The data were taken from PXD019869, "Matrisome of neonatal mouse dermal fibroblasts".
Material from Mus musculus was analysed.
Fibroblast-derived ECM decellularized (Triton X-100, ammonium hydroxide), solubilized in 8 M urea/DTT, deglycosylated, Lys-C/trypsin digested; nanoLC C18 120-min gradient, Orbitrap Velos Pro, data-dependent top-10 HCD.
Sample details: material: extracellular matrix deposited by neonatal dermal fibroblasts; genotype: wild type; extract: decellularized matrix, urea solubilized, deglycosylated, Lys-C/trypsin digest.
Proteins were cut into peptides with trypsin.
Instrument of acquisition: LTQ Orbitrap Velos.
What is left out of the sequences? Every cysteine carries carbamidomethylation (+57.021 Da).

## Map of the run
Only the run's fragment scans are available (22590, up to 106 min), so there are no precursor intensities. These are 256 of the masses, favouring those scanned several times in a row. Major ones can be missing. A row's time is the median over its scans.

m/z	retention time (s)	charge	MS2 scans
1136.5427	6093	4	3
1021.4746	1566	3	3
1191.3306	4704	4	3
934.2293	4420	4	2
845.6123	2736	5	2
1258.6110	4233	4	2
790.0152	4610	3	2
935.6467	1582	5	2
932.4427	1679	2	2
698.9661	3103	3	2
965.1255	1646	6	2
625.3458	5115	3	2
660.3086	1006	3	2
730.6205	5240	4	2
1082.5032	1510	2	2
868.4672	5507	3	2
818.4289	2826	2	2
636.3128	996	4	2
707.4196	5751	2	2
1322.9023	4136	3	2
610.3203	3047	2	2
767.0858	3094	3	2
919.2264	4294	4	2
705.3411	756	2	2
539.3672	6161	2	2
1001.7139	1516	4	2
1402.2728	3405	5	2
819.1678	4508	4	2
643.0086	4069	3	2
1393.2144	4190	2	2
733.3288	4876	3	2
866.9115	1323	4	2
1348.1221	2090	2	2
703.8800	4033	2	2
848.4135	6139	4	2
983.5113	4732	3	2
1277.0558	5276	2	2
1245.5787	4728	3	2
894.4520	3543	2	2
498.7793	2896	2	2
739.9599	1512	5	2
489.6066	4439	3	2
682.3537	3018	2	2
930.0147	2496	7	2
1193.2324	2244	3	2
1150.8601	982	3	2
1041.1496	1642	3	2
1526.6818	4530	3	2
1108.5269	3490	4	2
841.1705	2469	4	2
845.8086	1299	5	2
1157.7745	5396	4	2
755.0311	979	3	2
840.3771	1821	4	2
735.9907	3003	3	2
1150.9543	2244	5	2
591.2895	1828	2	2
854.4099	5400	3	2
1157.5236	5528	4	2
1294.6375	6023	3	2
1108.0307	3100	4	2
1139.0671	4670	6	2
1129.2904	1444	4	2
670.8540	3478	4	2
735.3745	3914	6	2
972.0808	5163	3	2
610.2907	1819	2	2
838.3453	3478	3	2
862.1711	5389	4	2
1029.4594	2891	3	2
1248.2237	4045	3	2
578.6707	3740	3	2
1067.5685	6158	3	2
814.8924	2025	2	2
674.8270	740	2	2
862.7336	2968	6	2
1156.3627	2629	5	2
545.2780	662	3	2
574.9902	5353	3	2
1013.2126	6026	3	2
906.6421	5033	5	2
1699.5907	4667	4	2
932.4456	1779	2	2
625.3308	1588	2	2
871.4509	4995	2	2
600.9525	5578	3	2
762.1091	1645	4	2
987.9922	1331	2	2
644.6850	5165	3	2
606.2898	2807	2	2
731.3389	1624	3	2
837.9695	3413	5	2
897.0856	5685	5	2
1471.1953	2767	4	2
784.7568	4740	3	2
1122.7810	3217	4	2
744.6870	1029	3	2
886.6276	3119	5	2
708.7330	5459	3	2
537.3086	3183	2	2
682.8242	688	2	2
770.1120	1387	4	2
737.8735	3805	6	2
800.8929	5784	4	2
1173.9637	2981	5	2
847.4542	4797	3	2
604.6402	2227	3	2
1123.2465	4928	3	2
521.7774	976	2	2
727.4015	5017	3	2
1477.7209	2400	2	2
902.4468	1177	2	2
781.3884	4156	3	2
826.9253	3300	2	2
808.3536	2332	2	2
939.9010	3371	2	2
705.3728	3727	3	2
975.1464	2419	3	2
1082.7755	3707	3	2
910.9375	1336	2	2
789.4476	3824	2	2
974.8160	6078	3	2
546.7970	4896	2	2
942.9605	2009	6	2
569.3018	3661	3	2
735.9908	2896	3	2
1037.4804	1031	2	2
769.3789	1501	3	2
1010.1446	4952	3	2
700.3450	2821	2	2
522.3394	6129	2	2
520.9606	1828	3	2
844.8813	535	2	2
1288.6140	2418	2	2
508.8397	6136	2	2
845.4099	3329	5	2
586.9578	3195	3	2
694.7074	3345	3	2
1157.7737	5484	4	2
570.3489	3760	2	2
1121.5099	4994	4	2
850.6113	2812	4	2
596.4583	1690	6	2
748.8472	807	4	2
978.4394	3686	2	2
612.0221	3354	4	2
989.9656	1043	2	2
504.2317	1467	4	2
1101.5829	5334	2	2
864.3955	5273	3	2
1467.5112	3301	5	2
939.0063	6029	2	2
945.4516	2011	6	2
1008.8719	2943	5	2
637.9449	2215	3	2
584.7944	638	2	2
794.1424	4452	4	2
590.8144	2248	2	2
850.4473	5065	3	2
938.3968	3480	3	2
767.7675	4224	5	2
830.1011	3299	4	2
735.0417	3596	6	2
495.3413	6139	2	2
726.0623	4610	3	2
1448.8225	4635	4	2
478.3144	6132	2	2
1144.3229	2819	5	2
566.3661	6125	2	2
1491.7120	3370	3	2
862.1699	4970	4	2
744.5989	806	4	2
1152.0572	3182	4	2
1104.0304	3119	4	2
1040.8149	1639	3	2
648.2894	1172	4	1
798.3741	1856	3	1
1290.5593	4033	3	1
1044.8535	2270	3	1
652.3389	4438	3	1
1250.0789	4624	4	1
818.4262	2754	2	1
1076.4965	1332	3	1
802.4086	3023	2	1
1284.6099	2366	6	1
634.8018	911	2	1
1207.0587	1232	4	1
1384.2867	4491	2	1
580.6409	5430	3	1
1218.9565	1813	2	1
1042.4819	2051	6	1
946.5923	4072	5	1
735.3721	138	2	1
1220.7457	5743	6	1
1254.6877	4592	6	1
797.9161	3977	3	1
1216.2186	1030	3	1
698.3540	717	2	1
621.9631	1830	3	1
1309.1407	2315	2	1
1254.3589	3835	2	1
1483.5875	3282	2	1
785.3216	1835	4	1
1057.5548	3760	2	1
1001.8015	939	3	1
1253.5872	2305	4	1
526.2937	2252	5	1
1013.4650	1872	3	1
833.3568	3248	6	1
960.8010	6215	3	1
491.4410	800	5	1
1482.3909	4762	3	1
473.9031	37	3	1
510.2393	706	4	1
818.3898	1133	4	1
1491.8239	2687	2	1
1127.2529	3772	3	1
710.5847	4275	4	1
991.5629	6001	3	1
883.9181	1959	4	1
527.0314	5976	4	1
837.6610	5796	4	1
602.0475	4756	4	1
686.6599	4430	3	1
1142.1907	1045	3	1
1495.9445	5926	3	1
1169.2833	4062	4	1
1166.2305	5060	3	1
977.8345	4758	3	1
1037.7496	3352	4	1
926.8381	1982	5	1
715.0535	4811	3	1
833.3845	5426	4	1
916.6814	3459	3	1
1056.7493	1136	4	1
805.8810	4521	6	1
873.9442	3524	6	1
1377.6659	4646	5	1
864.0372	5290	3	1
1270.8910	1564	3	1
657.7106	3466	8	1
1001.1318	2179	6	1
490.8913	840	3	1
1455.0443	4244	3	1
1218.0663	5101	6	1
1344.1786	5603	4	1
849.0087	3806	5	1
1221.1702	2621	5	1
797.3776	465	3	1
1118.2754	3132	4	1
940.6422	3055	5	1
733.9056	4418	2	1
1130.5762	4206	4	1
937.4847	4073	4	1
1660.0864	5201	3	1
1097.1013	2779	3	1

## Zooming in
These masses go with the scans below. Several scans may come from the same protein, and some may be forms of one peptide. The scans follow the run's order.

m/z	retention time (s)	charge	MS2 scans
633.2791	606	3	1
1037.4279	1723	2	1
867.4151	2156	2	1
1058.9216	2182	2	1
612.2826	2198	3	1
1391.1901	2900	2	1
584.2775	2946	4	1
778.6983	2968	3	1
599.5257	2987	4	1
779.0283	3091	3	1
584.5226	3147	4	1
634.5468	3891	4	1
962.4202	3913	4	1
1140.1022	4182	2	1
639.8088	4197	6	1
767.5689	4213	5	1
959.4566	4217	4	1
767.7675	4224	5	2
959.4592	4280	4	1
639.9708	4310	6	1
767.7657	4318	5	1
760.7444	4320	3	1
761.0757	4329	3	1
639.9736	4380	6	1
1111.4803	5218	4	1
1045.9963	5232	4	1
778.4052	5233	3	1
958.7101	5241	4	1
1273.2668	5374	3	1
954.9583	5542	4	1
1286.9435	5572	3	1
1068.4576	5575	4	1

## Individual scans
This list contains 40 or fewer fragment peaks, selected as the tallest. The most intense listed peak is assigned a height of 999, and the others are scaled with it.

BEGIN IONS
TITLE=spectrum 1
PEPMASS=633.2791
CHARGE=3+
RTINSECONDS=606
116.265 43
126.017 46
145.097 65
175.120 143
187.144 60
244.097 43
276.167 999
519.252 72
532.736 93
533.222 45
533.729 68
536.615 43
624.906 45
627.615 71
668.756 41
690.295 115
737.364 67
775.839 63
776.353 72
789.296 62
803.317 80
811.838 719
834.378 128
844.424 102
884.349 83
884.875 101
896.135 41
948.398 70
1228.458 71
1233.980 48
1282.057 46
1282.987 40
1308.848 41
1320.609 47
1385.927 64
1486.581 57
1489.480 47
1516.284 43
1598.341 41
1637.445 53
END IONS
Best candidate: ITCTSRN(+0.98)RCNDQDTR - moderate
Protein: Fibronectin (Fn1, P11276), if the peptide is right
Identified fragments: 175.12 y1, 187.14 a2, 276.17 y2, 519.25 y4, 532.74 y8++, 690.30 b11++, 803.32 b13-NH3++, 811.84 b13++, 834.38 b7

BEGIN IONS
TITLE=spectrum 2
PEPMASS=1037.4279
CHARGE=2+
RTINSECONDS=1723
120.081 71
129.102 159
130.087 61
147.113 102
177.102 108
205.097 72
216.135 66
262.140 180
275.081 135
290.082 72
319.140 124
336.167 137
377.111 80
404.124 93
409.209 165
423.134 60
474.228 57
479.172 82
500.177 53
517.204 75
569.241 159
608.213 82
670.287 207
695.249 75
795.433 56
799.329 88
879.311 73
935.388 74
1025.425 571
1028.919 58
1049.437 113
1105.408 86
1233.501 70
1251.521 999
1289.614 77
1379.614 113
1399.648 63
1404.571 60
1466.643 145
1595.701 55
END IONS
Best candidate: GFNCESKPEPEETCFDK - very strong
Protein: Fibronectin (Fn1, P11276)
Identified fragments: 120.08 F immonium, 129.10 y1-H2O, 130.09 y1-NH3, 147.11 y1, 177.10 a2, 205.10 b2, 216.14 internal-SK, 262.14 y2, 275.08 internal-NC, 290.08 internal-CE, 319.14 b3, 377.11 internal-CES, 404.12 internal-NCE, 409.21 y3, 423.13 internal-CFD, 479.17 b4, 569.24 y4, 608.21 b5, 670.29 y5, 695.25 b6, 799.33 y6, 935.39 y15++, 1025.43 y8, 1028.92 p-NH3++, 1049.44 b9, 1233.50 y10-H2O, 1251.52 y10, 1379.61 y11, 1404.57 b12, 1466.64 y12, 1595.70 y13

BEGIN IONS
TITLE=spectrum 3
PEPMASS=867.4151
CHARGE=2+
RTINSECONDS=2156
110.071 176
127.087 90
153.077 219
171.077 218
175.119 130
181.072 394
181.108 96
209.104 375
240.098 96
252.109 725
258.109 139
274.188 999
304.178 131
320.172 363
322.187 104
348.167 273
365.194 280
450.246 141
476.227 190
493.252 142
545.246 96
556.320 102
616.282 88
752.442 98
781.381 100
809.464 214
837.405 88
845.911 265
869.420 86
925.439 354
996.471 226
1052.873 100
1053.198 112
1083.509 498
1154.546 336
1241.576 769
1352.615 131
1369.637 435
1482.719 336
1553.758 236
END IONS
Best candidate: (+43.01)-HALQSASAGSGSFTDVR - strong
Protein: Fibronectin (Fn1, P11276)
Identified fragments: 110.07 H immonium, 153.08 a1, 175.12 y1, 181.07 b1, 252.11 b2, 274.19 y2, 365.19 b3, 476.23 b4-NH3, 493.25 b4, 781.38 y7, 925.44 y9, 996.47 y10, 1083.51 y11, 1154.55 y12, 1241.58 y13, 1352.62 y14-NH3, 1369.64 y14, 1482.72 y15, 1553.76 y16

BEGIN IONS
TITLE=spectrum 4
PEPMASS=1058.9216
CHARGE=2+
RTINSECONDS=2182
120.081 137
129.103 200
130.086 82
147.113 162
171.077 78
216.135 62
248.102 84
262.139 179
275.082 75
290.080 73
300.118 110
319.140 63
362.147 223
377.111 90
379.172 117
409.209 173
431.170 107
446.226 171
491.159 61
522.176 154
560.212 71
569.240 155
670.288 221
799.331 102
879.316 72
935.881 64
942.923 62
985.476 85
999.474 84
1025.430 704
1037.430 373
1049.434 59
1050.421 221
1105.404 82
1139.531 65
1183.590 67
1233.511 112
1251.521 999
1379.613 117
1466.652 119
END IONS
Relative to scan 2, the neutral mass is about 42.99 Da heavier. Shared peaks include that scan's y3, y4, y5, y6, y8, y10, y11 and y12.
Best candidate: (+43.01)-GFNCESKPEPEETCFDK - strong
Protein: Fibronectin (Fn1, P11276)
Identified fragments: 120.08 F immonium, 129.10 y1-H2O, 130.09 y1-NH3, 147.11 y1, 216.14 internal-SK, 248.10 b2, 262.14 y2, 275.08 internal-NC, 290.08 internal-CE, 362.15 b3, 377.11 internal-CES, 409.21 y3, 491.16 internal-NCES, 522.18 b4, 569.24 y4, 670.29 y5, 799.33 y6, 1025.43 y8, 1050.42 p-NH3++, 1233.51 y10-H2O, 1251.52 y10, 1379.61 y11, 1466.65 y12

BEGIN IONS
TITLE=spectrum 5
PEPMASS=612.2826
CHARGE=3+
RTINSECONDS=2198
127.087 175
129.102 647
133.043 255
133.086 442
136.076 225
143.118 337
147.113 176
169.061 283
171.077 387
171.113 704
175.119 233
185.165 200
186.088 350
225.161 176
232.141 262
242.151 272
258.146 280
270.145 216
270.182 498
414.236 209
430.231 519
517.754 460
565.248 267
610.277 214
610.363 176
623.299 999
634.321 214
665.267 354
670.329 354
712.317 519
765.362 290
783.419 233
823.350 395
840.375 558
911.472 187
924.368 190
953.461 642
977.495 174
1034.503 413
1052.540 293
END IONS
Best candidate: DNRGNLLQCVCTGN(+0.98)GR - strong
Protein: Fibronectin (Fn1, P11276)
Identified fragments: 133.04 C(cam) immonium, 175.12 y1, 232.14 y2, 665.27 y6, 670.33 b6, 783.42 b7, 911.47 b8, 924.37 y8

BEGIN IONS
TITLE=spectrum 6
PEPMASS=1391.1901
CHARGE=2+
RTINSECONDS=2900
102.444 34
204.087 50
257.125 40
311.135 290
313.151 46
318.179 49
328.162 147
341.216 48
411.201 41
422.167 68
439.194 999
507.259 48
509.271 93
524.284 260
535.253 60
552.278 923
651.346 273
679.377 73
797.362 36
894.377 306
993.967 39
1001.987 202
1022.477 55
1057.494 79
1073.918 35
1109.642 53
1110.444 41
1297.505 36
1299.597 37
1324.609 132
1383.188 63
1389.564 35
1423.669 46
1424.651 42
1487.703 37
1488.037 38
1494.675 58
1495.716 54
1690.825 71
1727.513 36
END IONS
Best candidate: (-17.03)-QAQQIVQPQSPVAVSQSKPGCFDNGK - strong
Protein: Fibronectin (Fn1, P11276)
Identified fragments: 257.13 internal-QQ, 311.14 b3, 313.15 internal-PQS, 318.18 y3, 328.16 internal-AQQ, 341.22 internal-QIV, 411.20 a4, 422.17 b4-NH3, 439.19 b4, 509.27 internal-PQSPV, 524.28 a5, 535.25 b5-NH3, 552.28 b5, 651.35 b6, 894.38 y8, 1001.99 y19++, 1022.48 y9, 1057.49 y20-NH3++, 1324.61 y12, 1423.67 y13, 1690.83 y16

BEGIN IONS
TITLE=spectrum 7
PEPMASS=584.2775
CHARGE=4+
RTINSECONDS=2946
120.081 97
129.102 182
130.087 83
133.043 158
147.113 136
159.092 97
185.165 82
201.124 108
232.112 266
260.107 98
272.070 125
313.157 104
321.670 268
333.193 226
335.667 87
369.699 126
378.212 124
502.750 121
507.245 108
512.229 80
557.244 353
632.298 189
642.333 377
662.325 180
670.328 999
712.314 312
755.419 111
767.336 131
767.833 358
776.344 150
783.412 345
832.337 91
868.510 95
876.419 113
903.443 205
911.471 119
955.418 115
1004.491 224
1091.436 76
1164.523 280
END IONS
Relative to scan 5, this peptide measures about 499.25 Da heavier. The peaks in common include that scan's b6, b7 and b8. Moved by the same mass: that scan's y6 to 1164.52 (y10 here).
Best candidate: DNRGNLLQCVCTGNGRGEWK - very strong
Protein: Fibronectin (Fn1, P11276)
Identified fragments: 129.10 y1-H2O, 130.09 y1-NH3, 133.04 C(cam) immonium, 147.11 y1, 159.09 W immonium, 232.11 internal-CV-CO, 260.11 internal-CV, 333.19 y2, 335.67 b6++, 502.75 y9++, 557.24 b5, 632.30 y11++, 642.33 a6, 670.33 b6, 712.31 y12++, 755.42 a7, 767.34 y13-H2O++, 767.83 y13-NH3++, 776.34 y13++, 783.41 b7, 903.44 y8, 911.47 b8, 1004.49 y9, 1164.52 y10

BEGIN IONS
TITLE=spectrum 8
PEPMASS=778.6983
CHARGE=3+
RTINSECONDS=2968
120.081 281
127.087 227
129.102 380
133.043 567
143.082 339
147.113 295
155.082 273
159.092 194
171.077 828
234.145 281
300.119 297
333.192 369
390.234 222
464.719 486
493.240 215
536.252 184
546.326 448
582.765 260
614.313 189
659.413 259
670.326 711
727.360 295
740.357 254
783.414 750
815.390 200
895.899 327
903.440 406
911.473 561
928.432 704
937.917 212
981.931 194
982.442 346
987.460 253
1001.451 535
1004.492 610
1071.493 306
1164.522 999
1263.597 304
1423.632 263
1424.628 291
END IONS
Same neutral mass as scan 7, at another charge and at about the same time. Shared peaks include scan 7's b6, b7, b8, y1, y2, y8, y9 and y10.
Best candidate: DNRGNLLQCVCTGNGRGEWK - strong
Protein: Fibronectin (Fn1, P11276)
Identified fragments: 129.10 y1-H2O, 133.04 C(cam) immonium, 147.11 y1, 159.09 W immonium, 333.19 y2, 536.25 b9++, 582.77 y10++, 670.33 b6, 740.36 y19+++, 783.41 b7, 903.44 y8, 911.47 b8, 928.43 b17-NH3++, 987.46 y9-NH3, 1001.45 b18++, 1004.49 y9, 1071.49 b9, 1164.52 y10, 1263.60 y11, 1423.63 y12, 1424.63 y12 M+1

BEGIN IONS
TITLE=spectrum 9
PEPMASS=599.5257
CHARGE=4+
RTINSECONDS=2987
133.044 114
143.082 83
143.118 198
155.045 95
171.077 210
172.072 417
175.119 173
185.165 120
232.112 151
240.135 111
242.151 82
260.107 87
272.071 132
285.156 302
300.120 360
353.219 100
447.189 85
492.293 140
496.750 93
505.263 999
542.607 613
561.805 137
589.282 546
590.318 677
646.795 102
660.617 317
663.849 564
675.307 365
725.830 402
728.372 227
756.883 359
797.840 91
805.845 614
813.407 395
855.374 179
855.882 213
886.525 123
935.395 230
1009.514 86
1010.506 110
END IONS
Best candidate: GNLLQCVCTGN(+0.98)GRGEWKCER - very strong
Protein: Fibronectin (Fn1, P11276)
Identified fragments: 133.04 C(cam) immonium, 155.05 b2-NH3, 172.07 b2, 175.12 y1, 285.16 b3, 589.28 y9++, 646.80 y10++, 675.31 y11++, 725.83 y12++, 805.85 y13++, 855.37 y14++, 855.88 y14++ M+1, 935.40 y15++

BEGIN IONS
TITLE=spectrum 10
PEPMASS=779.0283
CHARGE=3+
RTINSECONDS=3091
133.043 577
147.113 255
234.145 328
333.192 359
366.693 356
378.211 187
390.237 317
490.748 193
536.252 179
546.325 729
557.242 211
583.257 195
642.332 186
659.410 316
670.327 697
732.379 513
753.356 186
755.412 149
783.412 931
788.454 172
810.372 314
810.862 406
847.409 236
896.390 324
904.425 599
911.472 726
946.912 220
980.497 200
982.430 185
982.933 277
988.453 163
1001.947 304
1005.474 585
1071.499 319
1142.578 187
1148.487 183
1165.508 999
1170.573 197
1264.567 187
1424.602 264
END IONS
Relative to scan 7, the neutral mass is about 0.98 Da heavier. Shared peaks include that scan's b5, b6, b7, b8, y1 and y2. Shifted by that mass: scan 7's y8 to 904.43, y9 to 1005.47, y10 to 1165.51.
Best candidate: DNRGNLLQCVCTGN(+0.98)GRGEWK - very strong
Protein: Fibronectin (Fn1, P11276)
Identified fragments: 133.04 C(cam) immonium, 147.11 y1, 333.19 y2, 366.69 y6++, 536.25 b9++, 557.24 b5, 583.26 y10++, 642.33 a6, 670.33 b6, 732.38 y6, 755.41 a7, 783.41 b7, 847.41 y7, 904.43 y8, 911.47 b8, 988.45 y9-NH3, 1001.95 b18++, 1005.47 y9, 1071.50 b9, 1142.58 a10, 1148.49 y10-NH3, 1165.51 y10, 1170.57 b10, 1264.57 y11, 1424.60 y12

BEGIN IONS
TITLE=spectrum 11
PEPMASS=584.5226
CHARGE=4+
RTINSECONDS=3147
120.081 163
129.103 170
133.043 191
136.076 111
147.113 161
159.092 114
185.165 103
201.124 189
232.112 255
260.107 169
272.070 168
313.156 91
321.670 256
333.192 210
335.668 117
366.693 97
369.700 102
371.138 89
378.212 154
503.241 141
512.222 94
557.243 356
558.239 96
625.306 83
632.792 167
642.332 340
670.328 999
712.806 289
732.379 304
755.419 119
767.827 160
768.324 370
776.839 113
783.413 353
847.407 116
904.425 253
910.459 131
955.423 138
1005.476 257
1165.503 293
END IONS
The same neutral mass as scan 10, in a different charge state. Shared peaks include scan 10's y1, y2, y6, y6++, y7, y8, y9 and y10.
Best candidate: DNRGNLLQCVCTGN(+0.98)GRGEWK - very strong
Protein: Fibronectin (Fn1, P11276)
Identified fragments: 129.10 y1-H2O, 133.04 C(cam) immonium, 147.11 y1, 159.09 W immonium, 232.11 internal-CV-CO, 260.11 internal-CV, 333.19 y2, 335.67 b6++, 366.69 y6++, 503.24 y9++, 557.24 b5, 632.79 y11++, 642.33 a6, 670.33 b6, 712.81 y12++, 732.38 y6, 755.42 a7, 767.83 y13-H2O++, 768.32 y13-NH3++, 776.84 y13++, 783.41 b7, 847.41 y7, 904.43 y8, 1005.48 y9, 1165.50 y10

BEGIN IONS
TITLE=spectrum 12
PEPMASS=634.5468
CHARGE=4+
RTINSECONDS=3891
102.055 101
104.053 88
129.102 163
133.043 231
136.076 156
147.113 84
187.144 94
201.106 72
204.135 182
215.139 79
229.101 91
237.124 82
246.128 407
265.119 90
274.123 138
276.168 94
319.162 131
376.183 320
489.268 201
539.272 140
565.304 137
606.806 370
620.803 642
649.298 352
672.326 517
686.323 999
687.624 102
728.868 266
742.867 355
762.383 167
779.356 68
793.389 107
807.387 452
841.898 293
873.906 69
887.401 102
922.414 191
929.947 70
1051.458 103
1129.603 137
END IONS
Best candidate: WRRPHETGGYMLECLCLGN(+0.98)GK - very strong
Protein: Fibronectin (Fn1, P11276)
Identified fragments: 102.06 E immonium, 104.05 M immonium, 129.10 y1-H2O, 133.04 C(cam) immonium, 136.08 Y immonium, 147.11 y1, 204.14 y2, 246.13 internal-CL-CO, 274.12 internal-CL, 319.16 y3, 376.18 y4, 489.27 y5, 539.27 b9++, 620.80 b10++, 649.30 y6, 686.32 b11++, 742.87 b12++, 762.38 y7, 807.39 b13++, 887.40 b14++, 922.41 y8, 1051.46 y9

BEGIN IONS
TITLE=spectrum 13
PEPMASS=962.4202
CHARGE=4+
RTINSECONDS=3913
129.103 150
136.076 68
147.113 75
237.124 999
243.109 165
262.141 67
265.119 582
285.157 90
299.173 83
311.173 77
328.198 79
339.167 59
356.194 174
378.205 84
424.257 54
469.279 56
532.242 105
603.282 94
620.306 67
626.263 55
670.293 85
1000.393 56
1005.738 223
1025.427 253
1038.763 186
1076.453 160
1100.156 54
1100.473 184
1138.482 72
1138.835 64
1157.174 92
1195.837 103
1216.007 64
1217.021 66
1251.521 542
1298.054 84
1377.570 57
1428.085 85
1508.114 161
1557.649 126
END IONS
Relative to scan 2, this peptide measures about 1772.81 Da heavier. Recurring here: that scan's y1, y2, y5, y8 and y10.
Best candidate: TYLGNALVCTCYGGSRGFNCESKPEPEETCFDK - strong
Protein: Fibronectin (Fn1, P11276)
Identified fragments: 129.10 y1-H2O, 136.08 Y immonium, 147.11 y1, 237.12 a2, 243.11 internal-GNA, 262.14 y2, 265.12 b2, 285.16 internal-LGN, 299.17 internal-NAL, 356.19 internal-LGNA, 378.21 b3, 532.24 b5-NH3, 603.28 b6-NH3, 620.31 b6, 626.26 y10++, 670.29 y5, 1000.39 y16-NH3++, 1005.74 y25+++, 1025.43 y8, 1038.76 y26+++, 1076.45 y27+++, 1100.16 y28+++, 1157.17 y30+++, 1195.84 b31+++, 1216.01 y21++, 1251.52 y10, 1377.57 y23++, 1428.09 y24++, 1508.11 y25++, 1557.65 y26++

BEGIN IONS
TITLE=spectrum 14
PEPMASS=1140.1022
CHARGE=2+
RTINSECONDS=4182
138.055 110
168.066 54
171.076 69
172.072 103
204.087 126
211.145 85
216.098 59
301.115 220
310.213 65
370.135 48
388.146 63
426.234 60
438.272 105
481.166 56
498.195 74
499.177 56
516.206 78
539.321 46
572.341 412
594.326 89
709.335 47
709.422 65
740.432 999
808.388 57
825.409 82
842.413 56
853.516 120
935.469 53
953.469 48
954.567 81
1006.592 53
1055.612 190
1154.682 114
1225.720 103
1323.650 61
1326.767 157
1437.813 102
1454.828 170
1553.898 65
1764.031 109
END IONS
Best candidate: NGESQPLVQTAVTTIPAPTNLK - strong
Protein: a variant or close relative of Fibronectin (Fn1, P11276)
Identified fragments: 172.07 b2, 211.15 internal-PL, 216.10 internal-SQ, 301.12 b3, 310.21 internal-PLV, 370.14 b4-H2O, 388.15 b4, 426.23 internal-SQPL, 438.27 internal-QPLV, 498.20 b5-H2O, 499.18 b5-NH3, 516.21 b5, 539.32 internal-PLVQT, 572.34 y5, 594.33 internal-PAPTNL, 740.43 y7, 808.39 b8-NH3, 825.41 b8, 853.52 y8, 935.47 b9-H2O, 953.47 b9, 954.57 y9, 1055.61 y10, 1154.68 y11, 1225.72 y12, 1326.77 y13, 1437.81 y14-NH3, 1454.83 y14, 1553.90 y15, 1764.03 y17

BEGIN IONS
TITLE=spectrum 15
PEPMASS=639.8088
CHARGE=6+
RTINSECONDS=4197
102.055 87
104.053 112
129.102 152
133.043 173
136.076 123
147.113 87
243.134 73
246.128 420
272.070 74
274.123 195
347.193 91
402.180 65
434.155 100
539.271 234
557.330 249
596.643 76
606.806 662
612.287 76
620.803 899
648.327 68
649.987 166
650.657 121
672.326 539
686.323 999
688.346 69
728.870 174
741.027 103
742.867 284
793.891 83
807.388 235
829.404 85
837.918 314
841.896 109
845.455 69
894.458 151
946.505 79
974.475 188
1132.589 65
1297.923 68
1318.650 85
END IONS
Against scan 12, this peptide measures about 1298.65 Da heavier. Shared peaks include that scan's b9++, b10++, b11++, b12++, b13++ and y1.
Best candidate: WRRPHETGGYMLECLCLGNGKGEWTCKPIAEK - strong
Protein: Fibronectin (Fn1, P11276)
Identified fragments: 102.06 E immonium, 104.05 M immonium, 129.10 y1-H2O, 133.04 C(cam) immonium, 136.08 Y immonium, 147.11 y1, 243.13 internal-LE, 246.13 internal-CL-CO, 274.12 internal-CL, 347.19 y3, 434.16 internal-CLC, 539.27 b9++, 557.33 y5, 596.64 y16+++, 612.29 b10-NH3++, 620.80 b10++, 649.99 y17+++, 686.32 b11++, 741.03 y19+++, 742.87 b12++, 807.39 b13++, 829.40 y15-NH3++, 837.92 y15++, 845.46 y7, 894.46 y16++, 946.51 y8, 974.48 y17++, 1132.59 y9, 1318.65 y11

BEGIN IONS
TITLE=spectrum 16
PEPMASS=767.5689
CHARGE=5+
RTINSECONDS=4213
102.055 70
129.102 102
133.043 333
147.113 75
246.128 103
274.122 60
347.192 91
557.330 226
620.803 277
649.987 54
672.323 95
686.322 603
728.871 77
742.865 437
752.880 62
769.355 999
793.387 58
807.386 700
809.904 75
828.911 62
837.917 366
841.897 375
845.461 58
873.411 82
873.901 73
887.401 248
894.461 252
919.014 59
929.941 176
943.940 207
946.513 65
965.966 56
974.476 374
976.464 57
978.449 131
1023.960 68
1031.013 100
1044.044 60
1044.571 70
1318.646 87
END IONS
The same neutral mass as scan 15, at another charge and at about the same time. Recurring here: scan 15's y3, y5, y7, y11, y15++, y16++, y17++ and y17+++.
Best candidate: WRRPHETGGYMLECLCLGNGKGEWTCKPIAEK - strong
Protein: Fibronectin (Fn1, P11276)
Identified fragments: 102.06 E immonium, 129.10 y1-H2O, 133.04 C(cam) immonium, 147.11 y1, 246.13 internal-CL-CO, 274.12 internal-CL, 347.19 y3, 557.33 y5, 620.80 b10++, 649.99 y17+++, 686.32 b11++, 742.87 b12++, 807.39 b13++, 828.91 y15-H2O++, 837.92 y15++, 845.46 y7, 887.40 b14++, 894.46 y16++, 943.94 b15++, 965.97 y17-NH3++, 974.48 y17++, 1023.96 b16++, 1031.01 y18++, 1318.65 y11

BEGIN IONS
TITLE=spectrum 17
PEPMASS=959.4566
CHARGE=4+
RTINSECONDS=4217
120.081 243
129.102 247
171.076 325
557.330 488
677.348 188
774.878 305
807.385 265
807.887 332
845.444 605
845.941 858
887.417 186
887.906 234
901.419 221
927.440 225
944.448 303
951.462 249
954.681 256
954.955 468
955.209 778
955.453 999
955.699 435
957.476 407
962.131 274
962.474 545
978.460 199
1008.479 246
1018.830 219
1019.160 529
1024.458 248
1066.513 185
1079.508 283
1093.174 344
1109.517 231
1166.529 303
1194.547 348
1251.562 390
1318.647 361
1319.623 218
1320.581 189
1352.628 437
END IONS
Best candidate: WR(+0.98)RPHETGGYMLECLCLGNGKGEWTCKPIAEK - very weak; alternatively WRR(+0.98)PHETGGYMLECLCLGNGKGEWTCKPIAEK - very weak
Positional isomers that this scan does not fully resolve.
Protein: Fibronectin (Fn1, P11276), if the peptide is right
Identified fragments under the best match: 129.10 y1-H2O, 557.33 y5, 807.89 b13++, 845.44 y7, 887.91 b14++, 944.45 b15++, 954.96 p-H2O++++, 955.21 p-NH3++++, 955.45 p-NH3++++ M+1, 955.70 p-NH3++++ M+2, 1024.46 b16++, 1109.52 b18++, 1166.53 b19++, 1318.65 y11

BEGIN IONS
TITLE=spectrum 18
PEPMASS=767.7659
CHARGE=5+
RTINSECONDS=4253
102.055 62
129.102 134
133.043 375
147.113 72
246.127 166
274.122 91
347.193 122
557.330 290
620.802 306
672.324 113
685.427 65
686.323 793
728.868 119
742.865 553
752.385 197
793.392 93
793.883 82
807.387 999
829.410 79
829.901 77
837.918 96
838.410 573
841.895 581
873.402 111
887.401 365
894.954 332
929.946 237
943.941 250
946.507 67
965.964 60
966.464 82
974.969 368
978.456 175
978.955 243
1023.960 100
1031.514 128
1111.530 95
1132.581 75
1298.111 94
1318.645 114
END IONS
Relative to scan 15, the neutral mass is about 0.98 Da heavier. Recurring here: scan 15's b12++, b13++, y1, y3, y5, y8, y9 and y11. Shifted by that mass, divided by the ion's charge: that scan's y15++ to 838.41, y16++ to 894.95, y17++ to 974.97.
Best candidate: WRRPHETGGYMLECLCLGN(+0.98)GKGEWTCKPIAEK - very strong
Protein: Fibronectin (Fn1, P11276)
Identified fragments: 102.06 E immonium, 129.10 y1-H2O, 133.04 C(cam) immonium, 147.11 y1, 246.13 internal-CL-CO, 274.12 internal-CL, 347.19 y3, 557.33 y5, 620.80 b10++, 685.43 y6, 686.32 b11++, 742.87 b12++, 752.39 y13++, 807.39 b13++, 829.41 y15-H2O++, 829.90 y15-NH3++, 838.41 y15++, 887.40 b14++, 894.95 y16++, 943.94 b15++, 946.51 y8, 965.96 y17-H2O++, 966.46 y17-NH3++, 974.97 y17++, 1023.96 b16++, 1031.51 y18++, 1111.53 y19++, 1132.58 y9, 1298.11 y22++, 1318.65 y11

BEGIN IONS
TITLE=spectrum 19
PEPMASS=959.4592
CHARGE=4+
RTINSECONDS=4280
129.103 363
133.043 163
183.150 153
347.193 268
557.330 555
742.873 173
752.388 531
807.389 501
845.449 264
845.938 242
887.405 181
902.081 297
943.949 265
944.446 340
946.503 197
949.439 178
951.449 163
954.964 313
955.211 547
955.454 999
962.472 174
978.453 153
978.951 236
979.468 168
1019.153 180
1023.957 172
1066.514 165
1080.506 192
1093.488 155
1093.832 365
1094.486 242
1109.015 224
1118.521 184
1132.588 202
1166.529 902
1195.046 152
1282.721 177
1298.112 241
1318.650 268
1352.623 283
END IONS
Same neutral mass as scan 18, in a different charge state and at about the same time. Recurring here: that scan's b16++, y3, y5, y8, y9, y11, y13++ and y22++.
Best candidate: WRRPHETGGYMLECLCLGN(+0.98)GKGEWTCKPIAEK - strong
Protein: Fibronectin (Fn1, P11276)
Identified fragments: 129.10 y1-H2O, 133.04 C(cam) immonium, 347.19 y3, 557.33 y5, 742.87 b12++, 752.39 y13++, 807.39 b13++, 845.45 y7, 887.41 b14++, 943.95 b15++, 944.45 b15++ M+1, 946.50 y8, 954.96 p-H2O++++, 955.21 p-NH3++++, 955.45 p-NH3++++ M+1, 1023.96 b16++, 1080.51 b17++, 1093.49 b27+++, 1093.83 b27+++ M+1, 1109.02 b18++, 1132.59 y9, 1166.53 b19++, 1195.05 b20++, 1298.11 y22++, 1318.65 y11

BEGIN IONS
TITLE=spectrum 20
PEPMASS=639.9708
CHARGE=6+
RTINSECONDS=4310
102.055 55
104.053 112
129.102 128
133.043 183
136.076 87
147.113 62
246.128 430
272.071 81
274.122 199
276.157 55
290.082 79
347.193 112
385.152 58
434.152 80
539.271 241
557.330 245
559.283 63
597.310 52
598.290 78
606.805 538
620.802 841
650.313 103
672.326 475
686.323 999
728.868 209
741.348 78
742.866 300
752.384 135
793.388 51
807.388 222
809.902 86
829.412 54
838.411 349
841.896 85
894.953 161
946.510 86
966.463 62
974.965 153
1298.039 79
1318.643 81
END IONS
Same neutral mass as scan 18, at another charge. Recurring here: scan 18's y3, y5, y8, y11, y13++, y15++, y16++ and y17++.
Best candidate: WRRPHETGGYMLECLCLGN(+0.98)GKGEWTCKPIAEK - very strong
Protein: Fibronectin (Fn1, P11276)
Identified fragments: 102.06 E immonium, 104.05 M immonium, 129.10 y1-H2O, 133.04 C(cam) immonium, 136.08 Y immonium, 147.11 y1, 246.13 internal-CL-CO, 272.07 internal-EC-H2O, 274.12 internal-CL, 276.16 y2, 290.08 internal-EC, 347.19 y3, 434.15 internal-CLC, 539.27 b9++, 557.33 y5, 620.80 b10++, 650.31 y17+++, 686.32 b11++, 741.35 y19+++, 742.87 b12++, 752.38 y13++, 807.39 b13++, 809.90 y14++, 829.41 y15-H2O++, 838.41 y15++, 894.95 y16++, 946.51 y8, 966.46 y17-NH3++, 974.97 y17++, 1318.64 y11

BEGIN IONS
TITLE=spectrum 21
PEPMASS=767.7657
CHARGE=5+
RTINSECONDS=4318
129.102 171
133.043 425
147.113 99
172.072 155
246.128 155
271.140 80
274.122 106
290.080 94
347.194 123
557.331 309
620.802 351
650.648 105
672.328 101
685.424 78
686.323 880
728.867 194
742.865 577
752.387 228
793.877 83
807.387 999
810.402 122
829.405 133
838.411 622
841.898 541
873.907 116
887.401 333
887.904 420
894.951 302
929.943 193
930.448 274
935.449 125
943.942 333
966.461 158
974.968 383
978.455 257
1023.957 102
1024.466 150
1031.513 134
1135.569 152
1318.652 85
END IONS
The same precursor as scan 18. Recurring here: scan 18's y5, y6, y11, y13++, y15++, y16++, y17++ and y18++.
Best candidate: WRRPHETGGYMLECLCLGN(+0.98)GKGEWTCKPIAEK - strong
Protein: Fibronectin (Fn1, P11276)
Identified fragments: 129.10 y1-H2O, 133.04 C(cam) immonium, 147.11 y1, 246.13 internal-CL-CO, 274.12 internal-CL, 290.08 internal-EC, 347.19 y3, 557.33 y5, 620.80 b10++, 685.42 y6, 686.32 b11++, 742.87 b12++, 752.39 y13++, 807.39 b13++, 829.41 y15-H2O++, 838.41 y15++, 887.40 b14++, 887.90 b14++ M+1, 894.95 y16++, 943.94 b15++, 966.46 y17-NH3++, 974.97 y17++, 1023.96 b16++, 1024.47 b16++ M+1, 1031.51 y18++, 1318.65 y11

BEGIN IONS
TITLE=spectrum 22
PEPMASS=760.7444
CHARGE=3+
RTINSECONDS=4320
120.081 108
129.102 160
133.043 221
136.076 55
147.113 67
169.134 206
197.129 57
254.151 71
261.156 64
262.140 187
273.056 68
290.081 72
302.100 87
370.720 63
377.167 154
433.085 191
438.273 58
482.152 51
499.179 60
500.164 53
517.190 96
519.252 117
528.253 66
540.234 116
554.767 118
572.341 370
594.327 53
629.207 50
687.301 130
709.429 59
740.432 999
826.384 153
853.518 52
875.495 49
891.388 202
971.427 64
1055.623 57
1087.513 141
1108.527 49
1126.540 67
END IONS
Compared with scan 14, the neutral mass is about 1.02 Da heavier. Shared peaks include that scan's y5, y7 and y8.
Best candidate: N(+0.98)GESQPLVQTAVTTIPAPTNLK - strong
Protein: a variant or close relative of Fibronectin (Fn1, P11276)
Identified fragments: 129.10 y1-H2O, 147.11 y1, 302.10 b3, 370.72 y7++, 438.27 internal-QPLV, 499.18 b5-H2O, 500.16 b5-NH3, 517.19 b5, 572.34 y5, 594.33 internal-PAPTNL, 740.43 y7, 853.52 y8, 1108.53 b11-H2O, 1126.54 b11

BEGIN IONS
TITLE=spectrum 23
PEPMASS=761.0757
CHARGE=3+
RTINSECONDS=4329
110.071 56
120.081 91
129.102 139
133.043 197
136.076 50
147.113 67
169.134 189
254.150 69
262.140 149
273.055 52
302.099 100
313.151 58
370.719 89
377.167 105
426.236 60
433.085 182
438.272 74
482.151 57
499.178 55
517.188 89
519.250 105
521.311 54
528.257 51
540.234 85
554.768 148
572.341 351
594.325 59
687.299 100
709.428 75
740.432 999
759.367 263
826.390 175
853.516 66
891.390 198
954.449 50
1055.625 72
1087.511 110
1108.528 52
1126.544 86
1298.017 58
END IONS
Best candidate: N(+0.98)GESQPLVQTAVTTIPAPTNLK as its M+1 isotope - strong
Protein: a variant or close relative of Fibronectin (Fn1, P11276)
Identified fragments: 129.10 y1-H2O, 147.11 y1, 302.10 b3, 313.15 internal-SQP, 370.72 y7++, 426.24 internal-SQPL, 438.27 internal-QPLV, 499.18 b5-H2O, 517.19 b5, 572.34 y5, 594.33 internal-PAPTNL, 740.43 y7, 826.39 b8, 853.52 y8, 954.45 b9, 1108.53 b11-H2O, 1126.54 b11

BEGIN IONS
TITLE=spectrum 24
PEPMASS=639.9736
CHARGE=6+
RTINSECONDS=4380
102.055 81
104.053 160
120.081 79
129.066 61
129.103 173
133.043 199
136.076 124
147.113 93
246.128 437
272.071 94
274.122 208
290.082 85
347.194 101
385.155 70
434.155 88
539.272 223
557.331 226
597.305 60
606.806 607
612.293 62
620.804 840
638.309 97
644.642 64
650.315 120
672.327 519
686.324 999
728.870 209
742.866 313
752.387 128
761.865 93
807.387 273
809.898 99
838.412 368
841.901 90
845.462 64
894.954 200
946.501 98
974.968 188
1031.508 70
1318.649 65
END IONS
Same neutral mass as scan 18, in a different charge state, but 2 min later. Recurring here: scan 18's y5, y8, y11, y13++, y15++, y16++, y17++ and y18++.
Best candidate: WRRPHETGGYMLECLCLGN(+0.98)GKGEWTCKPIAEK - very strong
Protein: Fibronectin (Fn1, P11276)
Identified fragments: 102.06 E immonium, 104.05 M immonium, 129.10 y1-H2O, 133.04 C(cam) immonium, 136.08 Y immonium, 147.11 y1, 246.13 internal-CL-CO, 272.07 internal-EC-H2O, 274.12 internal-CL, 290.08 internal-EC, 347.19 y3, 434.16 internal-CLC, 539.27 b9++, 557.33 y5, 612.29 b10-NH3++, 620.80 b10++, 650.32 y17+++, 686.32 b11++, 742.87 b12++, 752.39 y13++, 807.39 b13++, 809.90 y14++, 838.41 y15++, 845.46 y7, 894.95 y16++, 946.50 y8, 974.97 y17++, 1031.51 y18++, 1318.65 y11

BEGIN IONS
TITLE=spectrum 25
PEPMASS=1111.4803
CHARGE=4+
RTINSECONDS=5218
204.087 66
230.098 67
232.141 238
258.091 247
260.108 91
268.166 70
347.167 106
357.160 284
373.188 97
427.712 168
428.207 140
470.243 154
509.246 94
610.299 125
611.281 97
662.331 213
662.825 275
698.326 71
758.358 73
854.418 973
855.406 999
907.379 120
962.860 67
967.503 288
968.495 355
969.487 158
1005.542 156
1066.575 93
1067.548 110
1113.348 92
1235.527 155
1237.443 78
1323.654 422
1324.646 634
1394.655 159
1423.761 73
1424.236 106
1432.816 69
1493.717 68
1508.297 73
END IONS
Best candidate: QMLCTCLGN(+0.98)GVSCQETAVTQTYGGNSNGEPCVLPFTYN(+0.98)GR - weak; alternatively QMLCTCLGN(+0.98)GVSCQETAVTQTYGGNSN(+0.98)GEPCVLPFTYNGR - very weak; alternatively QMLCTCLGNGVSCQETAVTQTYGGNSN(+0.98)GEPCVLPFTYN(+0.98)GR - very weak
Positional isomers that this scan does not fully resolve.
Protein: Fibronectin (Fn1, P11276), if the peptide is right
Identified fragments under the best match: 230.10 internal-PC-CO, 232.14 y2, 258.09 internal-PC, 260.11 b2, 347.17 y3, 357.16 internal-PCV, 373.19 b3, 428.21 y7++, 470.24 internal-PCVL, 611.28 y5, 662.83 y11++, 758.36 y6, 855.41 y7, 907.38 b7, 968.50 y8, 1067.55 y9, 1235.53 b11, 1324.65 y11

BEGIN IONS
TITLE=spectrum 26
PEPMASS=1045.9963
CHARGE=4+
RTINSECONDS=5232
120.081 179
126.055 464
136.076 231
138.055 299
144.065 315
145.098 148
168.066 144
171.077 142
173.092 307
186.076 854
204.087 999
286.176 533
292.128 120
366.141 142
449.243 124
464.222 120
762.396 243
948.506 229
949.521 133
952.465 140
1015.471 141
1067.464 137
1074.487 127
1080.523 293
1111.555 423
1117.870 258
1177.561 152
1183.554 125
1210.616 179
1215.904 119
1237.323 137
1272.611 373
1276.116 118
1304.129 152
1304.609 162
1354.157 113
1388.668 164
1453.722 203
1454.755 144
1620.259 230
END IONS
Best candidate: no confident match

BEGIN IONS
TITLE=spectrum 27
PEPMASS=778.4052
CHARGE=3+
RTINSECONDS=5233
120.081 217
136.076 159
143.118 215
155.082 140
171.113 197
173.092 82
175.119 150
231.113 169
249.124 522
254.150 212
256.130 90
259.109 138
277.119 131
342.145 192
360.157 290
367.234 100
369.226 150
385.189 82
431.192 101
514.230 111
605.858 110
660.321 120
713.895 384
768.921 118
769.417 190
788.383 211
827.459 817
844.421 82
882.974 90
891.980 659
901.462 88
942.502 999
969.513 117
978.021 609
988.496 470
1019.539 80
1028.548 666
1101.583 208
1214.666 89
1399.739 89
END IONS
Best candidate: GLTTGVIYEGQLISIQQYGHR - strong; alternatively EFTATEVQSETALLTWRPPR as its M+1 isotope - very weak
More than one peptide fits the precursor and some of the fragments.
Protein: a variant or close relative of Fibronectin (Fn1, P11276)
Identified fragments under the best match: 136.08 Y immonium, 143.12 a2, 171.11 b2, 175.12 y1, 254.15 b3-H2O, 660.32 y5, 788.38 y6, 901.46 y7, 988.50 y8, 1101.58 y9, 1214.67 y10, 1399.74 y12

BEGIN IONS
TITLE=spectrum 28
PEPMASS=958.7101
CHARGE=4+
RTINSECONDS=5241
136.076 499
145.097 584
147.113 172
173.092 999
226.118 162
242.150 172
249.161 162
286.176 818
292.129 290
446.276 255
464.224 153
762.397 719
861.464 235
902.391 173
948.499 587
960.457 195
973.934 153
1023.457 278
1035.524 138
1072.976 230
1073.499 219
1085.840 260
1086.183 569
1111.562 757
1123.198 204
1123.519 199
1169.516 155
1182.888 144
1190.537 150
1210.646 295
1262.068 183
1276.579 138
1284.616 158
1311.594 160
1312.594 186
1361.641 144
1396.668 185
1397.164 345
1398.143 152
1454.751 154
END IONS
Best candidate: TAIYQPQTHP(+15.99)QPAPYGHCVTDSGVVYSVGMQWLK - very weak; alternatively TAIYQPQTHPQP(+15.99)APYGHCVTDSGVVYSVGMQWLK - very weak; alternatively TAIYQPQTHPQPAP(+15.99)YGHCVTDSGVVYSVGMQWLK - very weak
Positional isomers that this scan does not fully resolve.
Protein: Fibronectin (Fn1, P11276), if the peptide is right
Identified fragments under the best match: 136.08 Y immonium, 145.10 a2, 147.11 y1, 173.09 b2, 226.12 internal-QP, 286.18 b3, 292.13 internal-YQ, 446.28 y3, 464.22 internal-PQTH, 762.40 y6, 861.46 y7, 948.50 y8, 1023.46 b18-H2O++, 1073.50 b19-NH3++, 1085.84 y29+++, 1086.18 y29+++ M+1, 1111.56 y9, 1123.52 b20-H2O++, 1182.89 y31+++, 1210.65 y10, 1262.07 b23++, 1311.59 b24++, 1361.64 b12-NH3, 1396.67 y25++, 1397.16 y25++ M+1

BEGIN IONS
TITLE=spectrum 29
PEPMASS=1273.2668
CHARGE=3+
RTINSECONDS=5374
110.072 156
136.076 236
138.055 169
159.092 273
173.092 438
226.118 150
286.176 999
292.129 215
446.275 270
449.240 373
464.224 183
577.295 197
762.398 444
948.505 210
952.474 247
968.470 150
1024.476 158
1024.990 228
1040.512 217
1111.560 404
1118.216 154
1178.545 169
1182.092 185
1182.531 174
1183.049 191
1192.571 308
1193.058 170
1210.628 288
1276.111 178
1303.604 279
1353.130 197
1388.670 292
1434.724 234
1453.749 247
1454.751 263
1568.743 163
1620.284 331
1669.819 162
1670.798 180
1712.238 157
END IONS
Best candidate: TAIYQPQ(+0.98)THPQPAPYGHCVTDSGVVYSVGMQWLK as its M+1 isotope - moderate; alternatively TAIYQ(+0.98)PQTHPQPAPYGHCVTDSGVVYSVGMQWLK as its M+1 isotope - very weak
Protein: Fibronectin (Fn1, P11276)
Identified fragments under the best match: 110.07 H immonium, 136.08 Y immonium, 159.09 W immonium, 173.09 b2, 226.12 internal-QP, 286.18 b3, 292.13 internal-YQ, 446.28 y3, 449.24 b4, 464.22 internal-THPQ, 577.30 b5, 762.40 y6, 948.51 y8, 1024.48 b9-NH3, 1024.99 y18-NH3++, 1111.56 y9, 1182.53 b21++, 1183.05 y21-H2O++, 1210.63 y10, 1276.11 y23++, 1388.67 y25++, 1453.75 y13, 1454.75 y13 M+1, 1669.82 y15

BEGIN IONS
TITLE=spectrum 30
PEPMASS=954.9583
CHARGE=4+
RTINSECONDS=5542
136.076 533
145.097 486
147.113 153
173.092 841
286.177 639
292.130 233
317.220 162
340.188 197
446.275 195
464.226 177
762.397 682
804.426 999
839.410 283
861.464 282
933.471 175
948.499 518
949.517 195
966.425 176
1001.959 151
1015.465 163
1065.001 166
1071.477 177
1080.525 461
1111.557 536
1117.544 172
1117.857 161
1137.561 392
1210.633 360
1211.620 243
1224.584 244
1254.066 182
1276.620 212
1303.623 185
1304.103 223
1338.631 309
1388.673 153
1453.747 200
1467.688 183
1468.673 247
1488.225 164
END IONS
Best candidate: TAIYQPQTHPQPAPYGHCVTDSGVVYSVGMQWLK as its M+1 isotope - very weak; alternatively TAIYQPQ(+0.98)THPQPAPYGHCVTDSGVVYSVGMQWLK - very weak; alternatively TAIYQ(+0.98)PQTHPQPAPYGHCVTDSGVVYSVGMQWLK - very weak; alternatively TAIYQPQTHPQ(+0.98)PAPYGHCVTDSGVVYSVGMQWLK - very weak
Protein: Fibronectin (Fn1, P11276)
Identified fragments under the best match: 136.08 Y immonium, 145.10 a2, 147.11 y1, 173.09 b2, 286.18 b3, 292.13 internal-YQ, 446.28 y3, 464.23 internal-PQTH, 762.40 y6, 861.46 y7, 948.50 y8, 1015.47 b18-H2O++, 1065.00 b19-H2O++, 1080.53 y29+++, 1111.56 y9, 1137.56 b10, 1210.63 y10, 1254.07 b23++, 1303.62 b24++, 1388.67 y25++, 1453.75 y13

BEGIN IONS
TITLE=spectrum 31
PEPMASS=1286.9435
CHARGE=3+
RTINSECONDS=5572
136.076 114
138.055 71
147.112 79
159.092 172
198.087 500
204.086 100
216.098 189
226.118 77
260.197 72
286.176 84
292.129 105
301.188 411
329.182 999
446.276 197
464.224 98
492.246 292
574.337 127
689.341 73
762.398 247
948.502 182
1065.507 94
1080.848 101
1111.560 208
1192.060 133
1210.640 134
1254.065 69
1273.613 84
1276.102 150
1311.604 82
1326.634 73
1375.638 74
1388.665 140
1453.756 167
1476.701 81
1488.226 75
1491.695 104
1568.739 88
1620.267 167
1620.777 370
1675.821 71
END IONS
Best candidate: (+43.01)-TAIYQPQTHPQPAPYGHCVTDSGVVYSVGMQWLK - weak
Protein: Fibronectin (Fn1, P11276), if the peptide is right
Identified fragments: 136.08 Y immonium, 147.11 y1, 159.09 W immonium, 198.09 b2-H2O, 216.10 b2, 226.12 internal-QP, 260.20 y2, 292.13 internal-YQ, 301.19 a3, 329.18 b3, 446.28 y3, 464.22 internal-PQTH, 492.25 b4, 574.34 y4, 689.34 internal-PQTHPQ, 762.40 y6, 948.50 y8, 1065.51 b9-H2O, 1111.56 y9, 1192.06 y21++, 1210.64 y10, 1276.10 y23++, 1388.67 y25++, 1453.76 y13, 1476.70 b13, 1568.74 b29-H2O++, 1620.27 y29++, 1620.78 y29++ M+1, 1675.82 y30-NH3++

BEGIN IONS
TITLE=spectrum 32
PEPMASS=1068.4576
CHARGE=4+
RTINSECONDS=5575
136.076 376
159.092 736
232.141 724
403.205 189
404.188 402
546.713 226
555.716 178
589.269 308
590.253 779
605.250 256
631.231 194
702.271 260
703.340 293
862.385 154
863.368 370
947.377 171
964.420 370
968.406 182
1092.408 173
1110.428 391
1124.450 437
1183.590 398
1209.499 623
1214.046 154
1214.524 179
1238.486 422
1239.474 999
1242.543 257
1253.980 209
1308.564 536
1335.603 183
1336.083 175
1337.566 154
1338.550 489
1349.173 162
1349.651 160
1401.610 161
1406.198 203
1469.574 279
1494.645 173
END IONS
Best candidate: CFDHAAGTSYVVGETWEKPYQGWMMVDCTCLGEGN(+0.98)GR as its M+1 isotope - strong
Protein: Fibronectin (Fn1, P11276)
Identified fragments: 136.08 Y immonium, 159.09 W immonium, 232.14 y2, 404.19 y4, 546.71 b10-H2O++, 555.72 b10++, 590.25 y6, 605.25 b11++, 631.23 b5, 702.27 b6, 703.34 y7, 863.37 y8, 947.38 b9, 964.42 y9, 1092.41 b10-H2O, 1110.43 b10, 1124.45 y10, 1209.50 b11, 1214.05 b21++, 1239.47 y11, 1242.54 b22++, 1308.56 b12, 1335.60 b23++, 1338.55 y12, 1469.57 y13, 1494.65 b14

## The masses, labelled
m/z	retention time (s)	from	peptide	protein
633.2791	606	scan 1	ITCTSRN(+0.98)RCNDQDTR (uncertain)	Fn1, if the peptide is right
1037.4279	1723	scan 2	GFNCESKPEPEETCFDK	Fn1
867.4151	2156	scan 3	(+43.01)-HALQSASAGSGSFTDVR	Fn1
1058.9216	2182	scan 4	(+43.01)-GFNCESKPEPEETCFDK	Fn1
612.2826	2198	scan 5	DNRGNLLQCVCTGN(+0.98)GR	Fn1
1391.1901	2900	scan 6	(-17.03)-QAQQIVQPQSPVAVSQSKPGCFDNGK	Fn1
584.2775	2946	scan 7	DNRGNLLQCVCTGNGRGEWK	Fn1
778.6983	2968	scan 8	DNRGNLLQCVCTGNGRGEWK	Fn1
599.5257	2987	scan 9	GNLLQCVCTGN(+0.98)GRGEWKCER	Fn1
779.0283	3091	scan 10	DNRGNLLQCVCTGN(+0.98)GRGEWK	Fn1
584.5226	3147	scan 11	DNRGNLLQCVCTGN(+0.98)GRGEWK	Fn1
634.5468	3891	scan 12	WRRPHETGGYMLECLCLGN(+0.98)GK	Fn1
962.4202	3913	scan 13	TYLGNALVCTCYGGSRGFNCESKPEPEETCFDK	Fn1
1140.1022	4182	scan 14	NGESQPLVQTAVTTIPAPTNLK	a variant or close relative of Fn1
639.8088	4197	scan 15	WRRPHETGGYMLECLCLGNGKGEWTCKPIAEK	Fn1
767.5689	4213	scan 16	WRRPHETGGYMLECLCLGNGKGEWTCKPIAEK	Fn1
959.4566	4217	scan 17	WR(+0.98)RPHETGGYMLECLCLGNGKGEWTCKPIAEK (only a guess)	Fn1, if the peptide is right
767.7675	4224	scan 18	WRRPHETGGYMLECLCLGN(+0.98)GKGEWTCKPIAEK	Fn1
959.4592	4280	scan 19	WRRPHETGGYMLECLCLGN(+0.98)GKGEWTCKPIAEK	Fn1
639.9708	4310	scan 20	WRRPHETGGYMLECLCLGN(+0.98)GKGEWTCKPIAEK	Fn1
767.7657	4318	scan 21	WRRPHETGGYMLECLCLGN(+0.98)GKGEWTCKPIAEK	Fn1
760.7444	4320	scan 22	N(+0.98)GESQPLVQTAVTTIPAPTNLK	a variant or close relative of Fn1
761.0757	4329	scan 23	N(+0.98)GESQPLVQTAVTTIPAPTNLK as its M+1 isotope	a variant or close relative of Fn1
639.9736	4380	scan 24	WRRPHETGGYMLECLCLGN(+0.98)GKGEWTCKPIAEK	Fn1
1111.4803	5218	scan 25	QMLCTCLGN(+0.98)GVSCQETAVTQTYGGNSNGEPCVLPFTYN(+0.98)GR (only a guess)	Fn1, if the peptide is right
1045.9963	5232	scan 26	unknown	-
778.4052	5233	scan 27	GLTTGVIYEGQLISIQQYGHR	a variant or close relative of Fn1
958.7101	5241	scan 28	TAIYQPQTHP(+15.99)QPAPYGHCVTDSGVVYSVGMQWLK (only a guess)	Fn1, if the peptide is right
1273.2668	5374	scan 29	TAIYQPQ(+0.98)THPQPAPYGHCVTDSGVVYSVGMQWLK as its M+1 isotope (uncertain)	Fn1
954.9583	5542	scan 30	TAIYQPQTHPQPAPYGHCVTDSGVVYSVGMQWLK as its M+1 isotope (modification uncertain)	Fn1
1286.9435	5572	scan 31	(+43.01)-TAIYQPQTHPQPAPYGHCVTDSGVVYSVGMQWLK (only a guess)	Fn1, if the peptide is right
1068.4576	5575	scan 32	CFDHAAGTSYVVGETWEKPYQGWMMVDCTCLGEGN(+0.98)GR as its M+1 isotope	Fn1

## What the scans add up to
- Scans 2, 3, 4, 5, 6, 7, 8, 9, 10, 11, 12, 13, 14, 15, 16, 18, 19, 20, 21, 22, 23, 24, 27, 29, 30 and 32: 13 peptides of Fibronectin (Fn1, P11276) or of its close relatives. Scans 1, 17, 25, 28 and 31 may belong here too.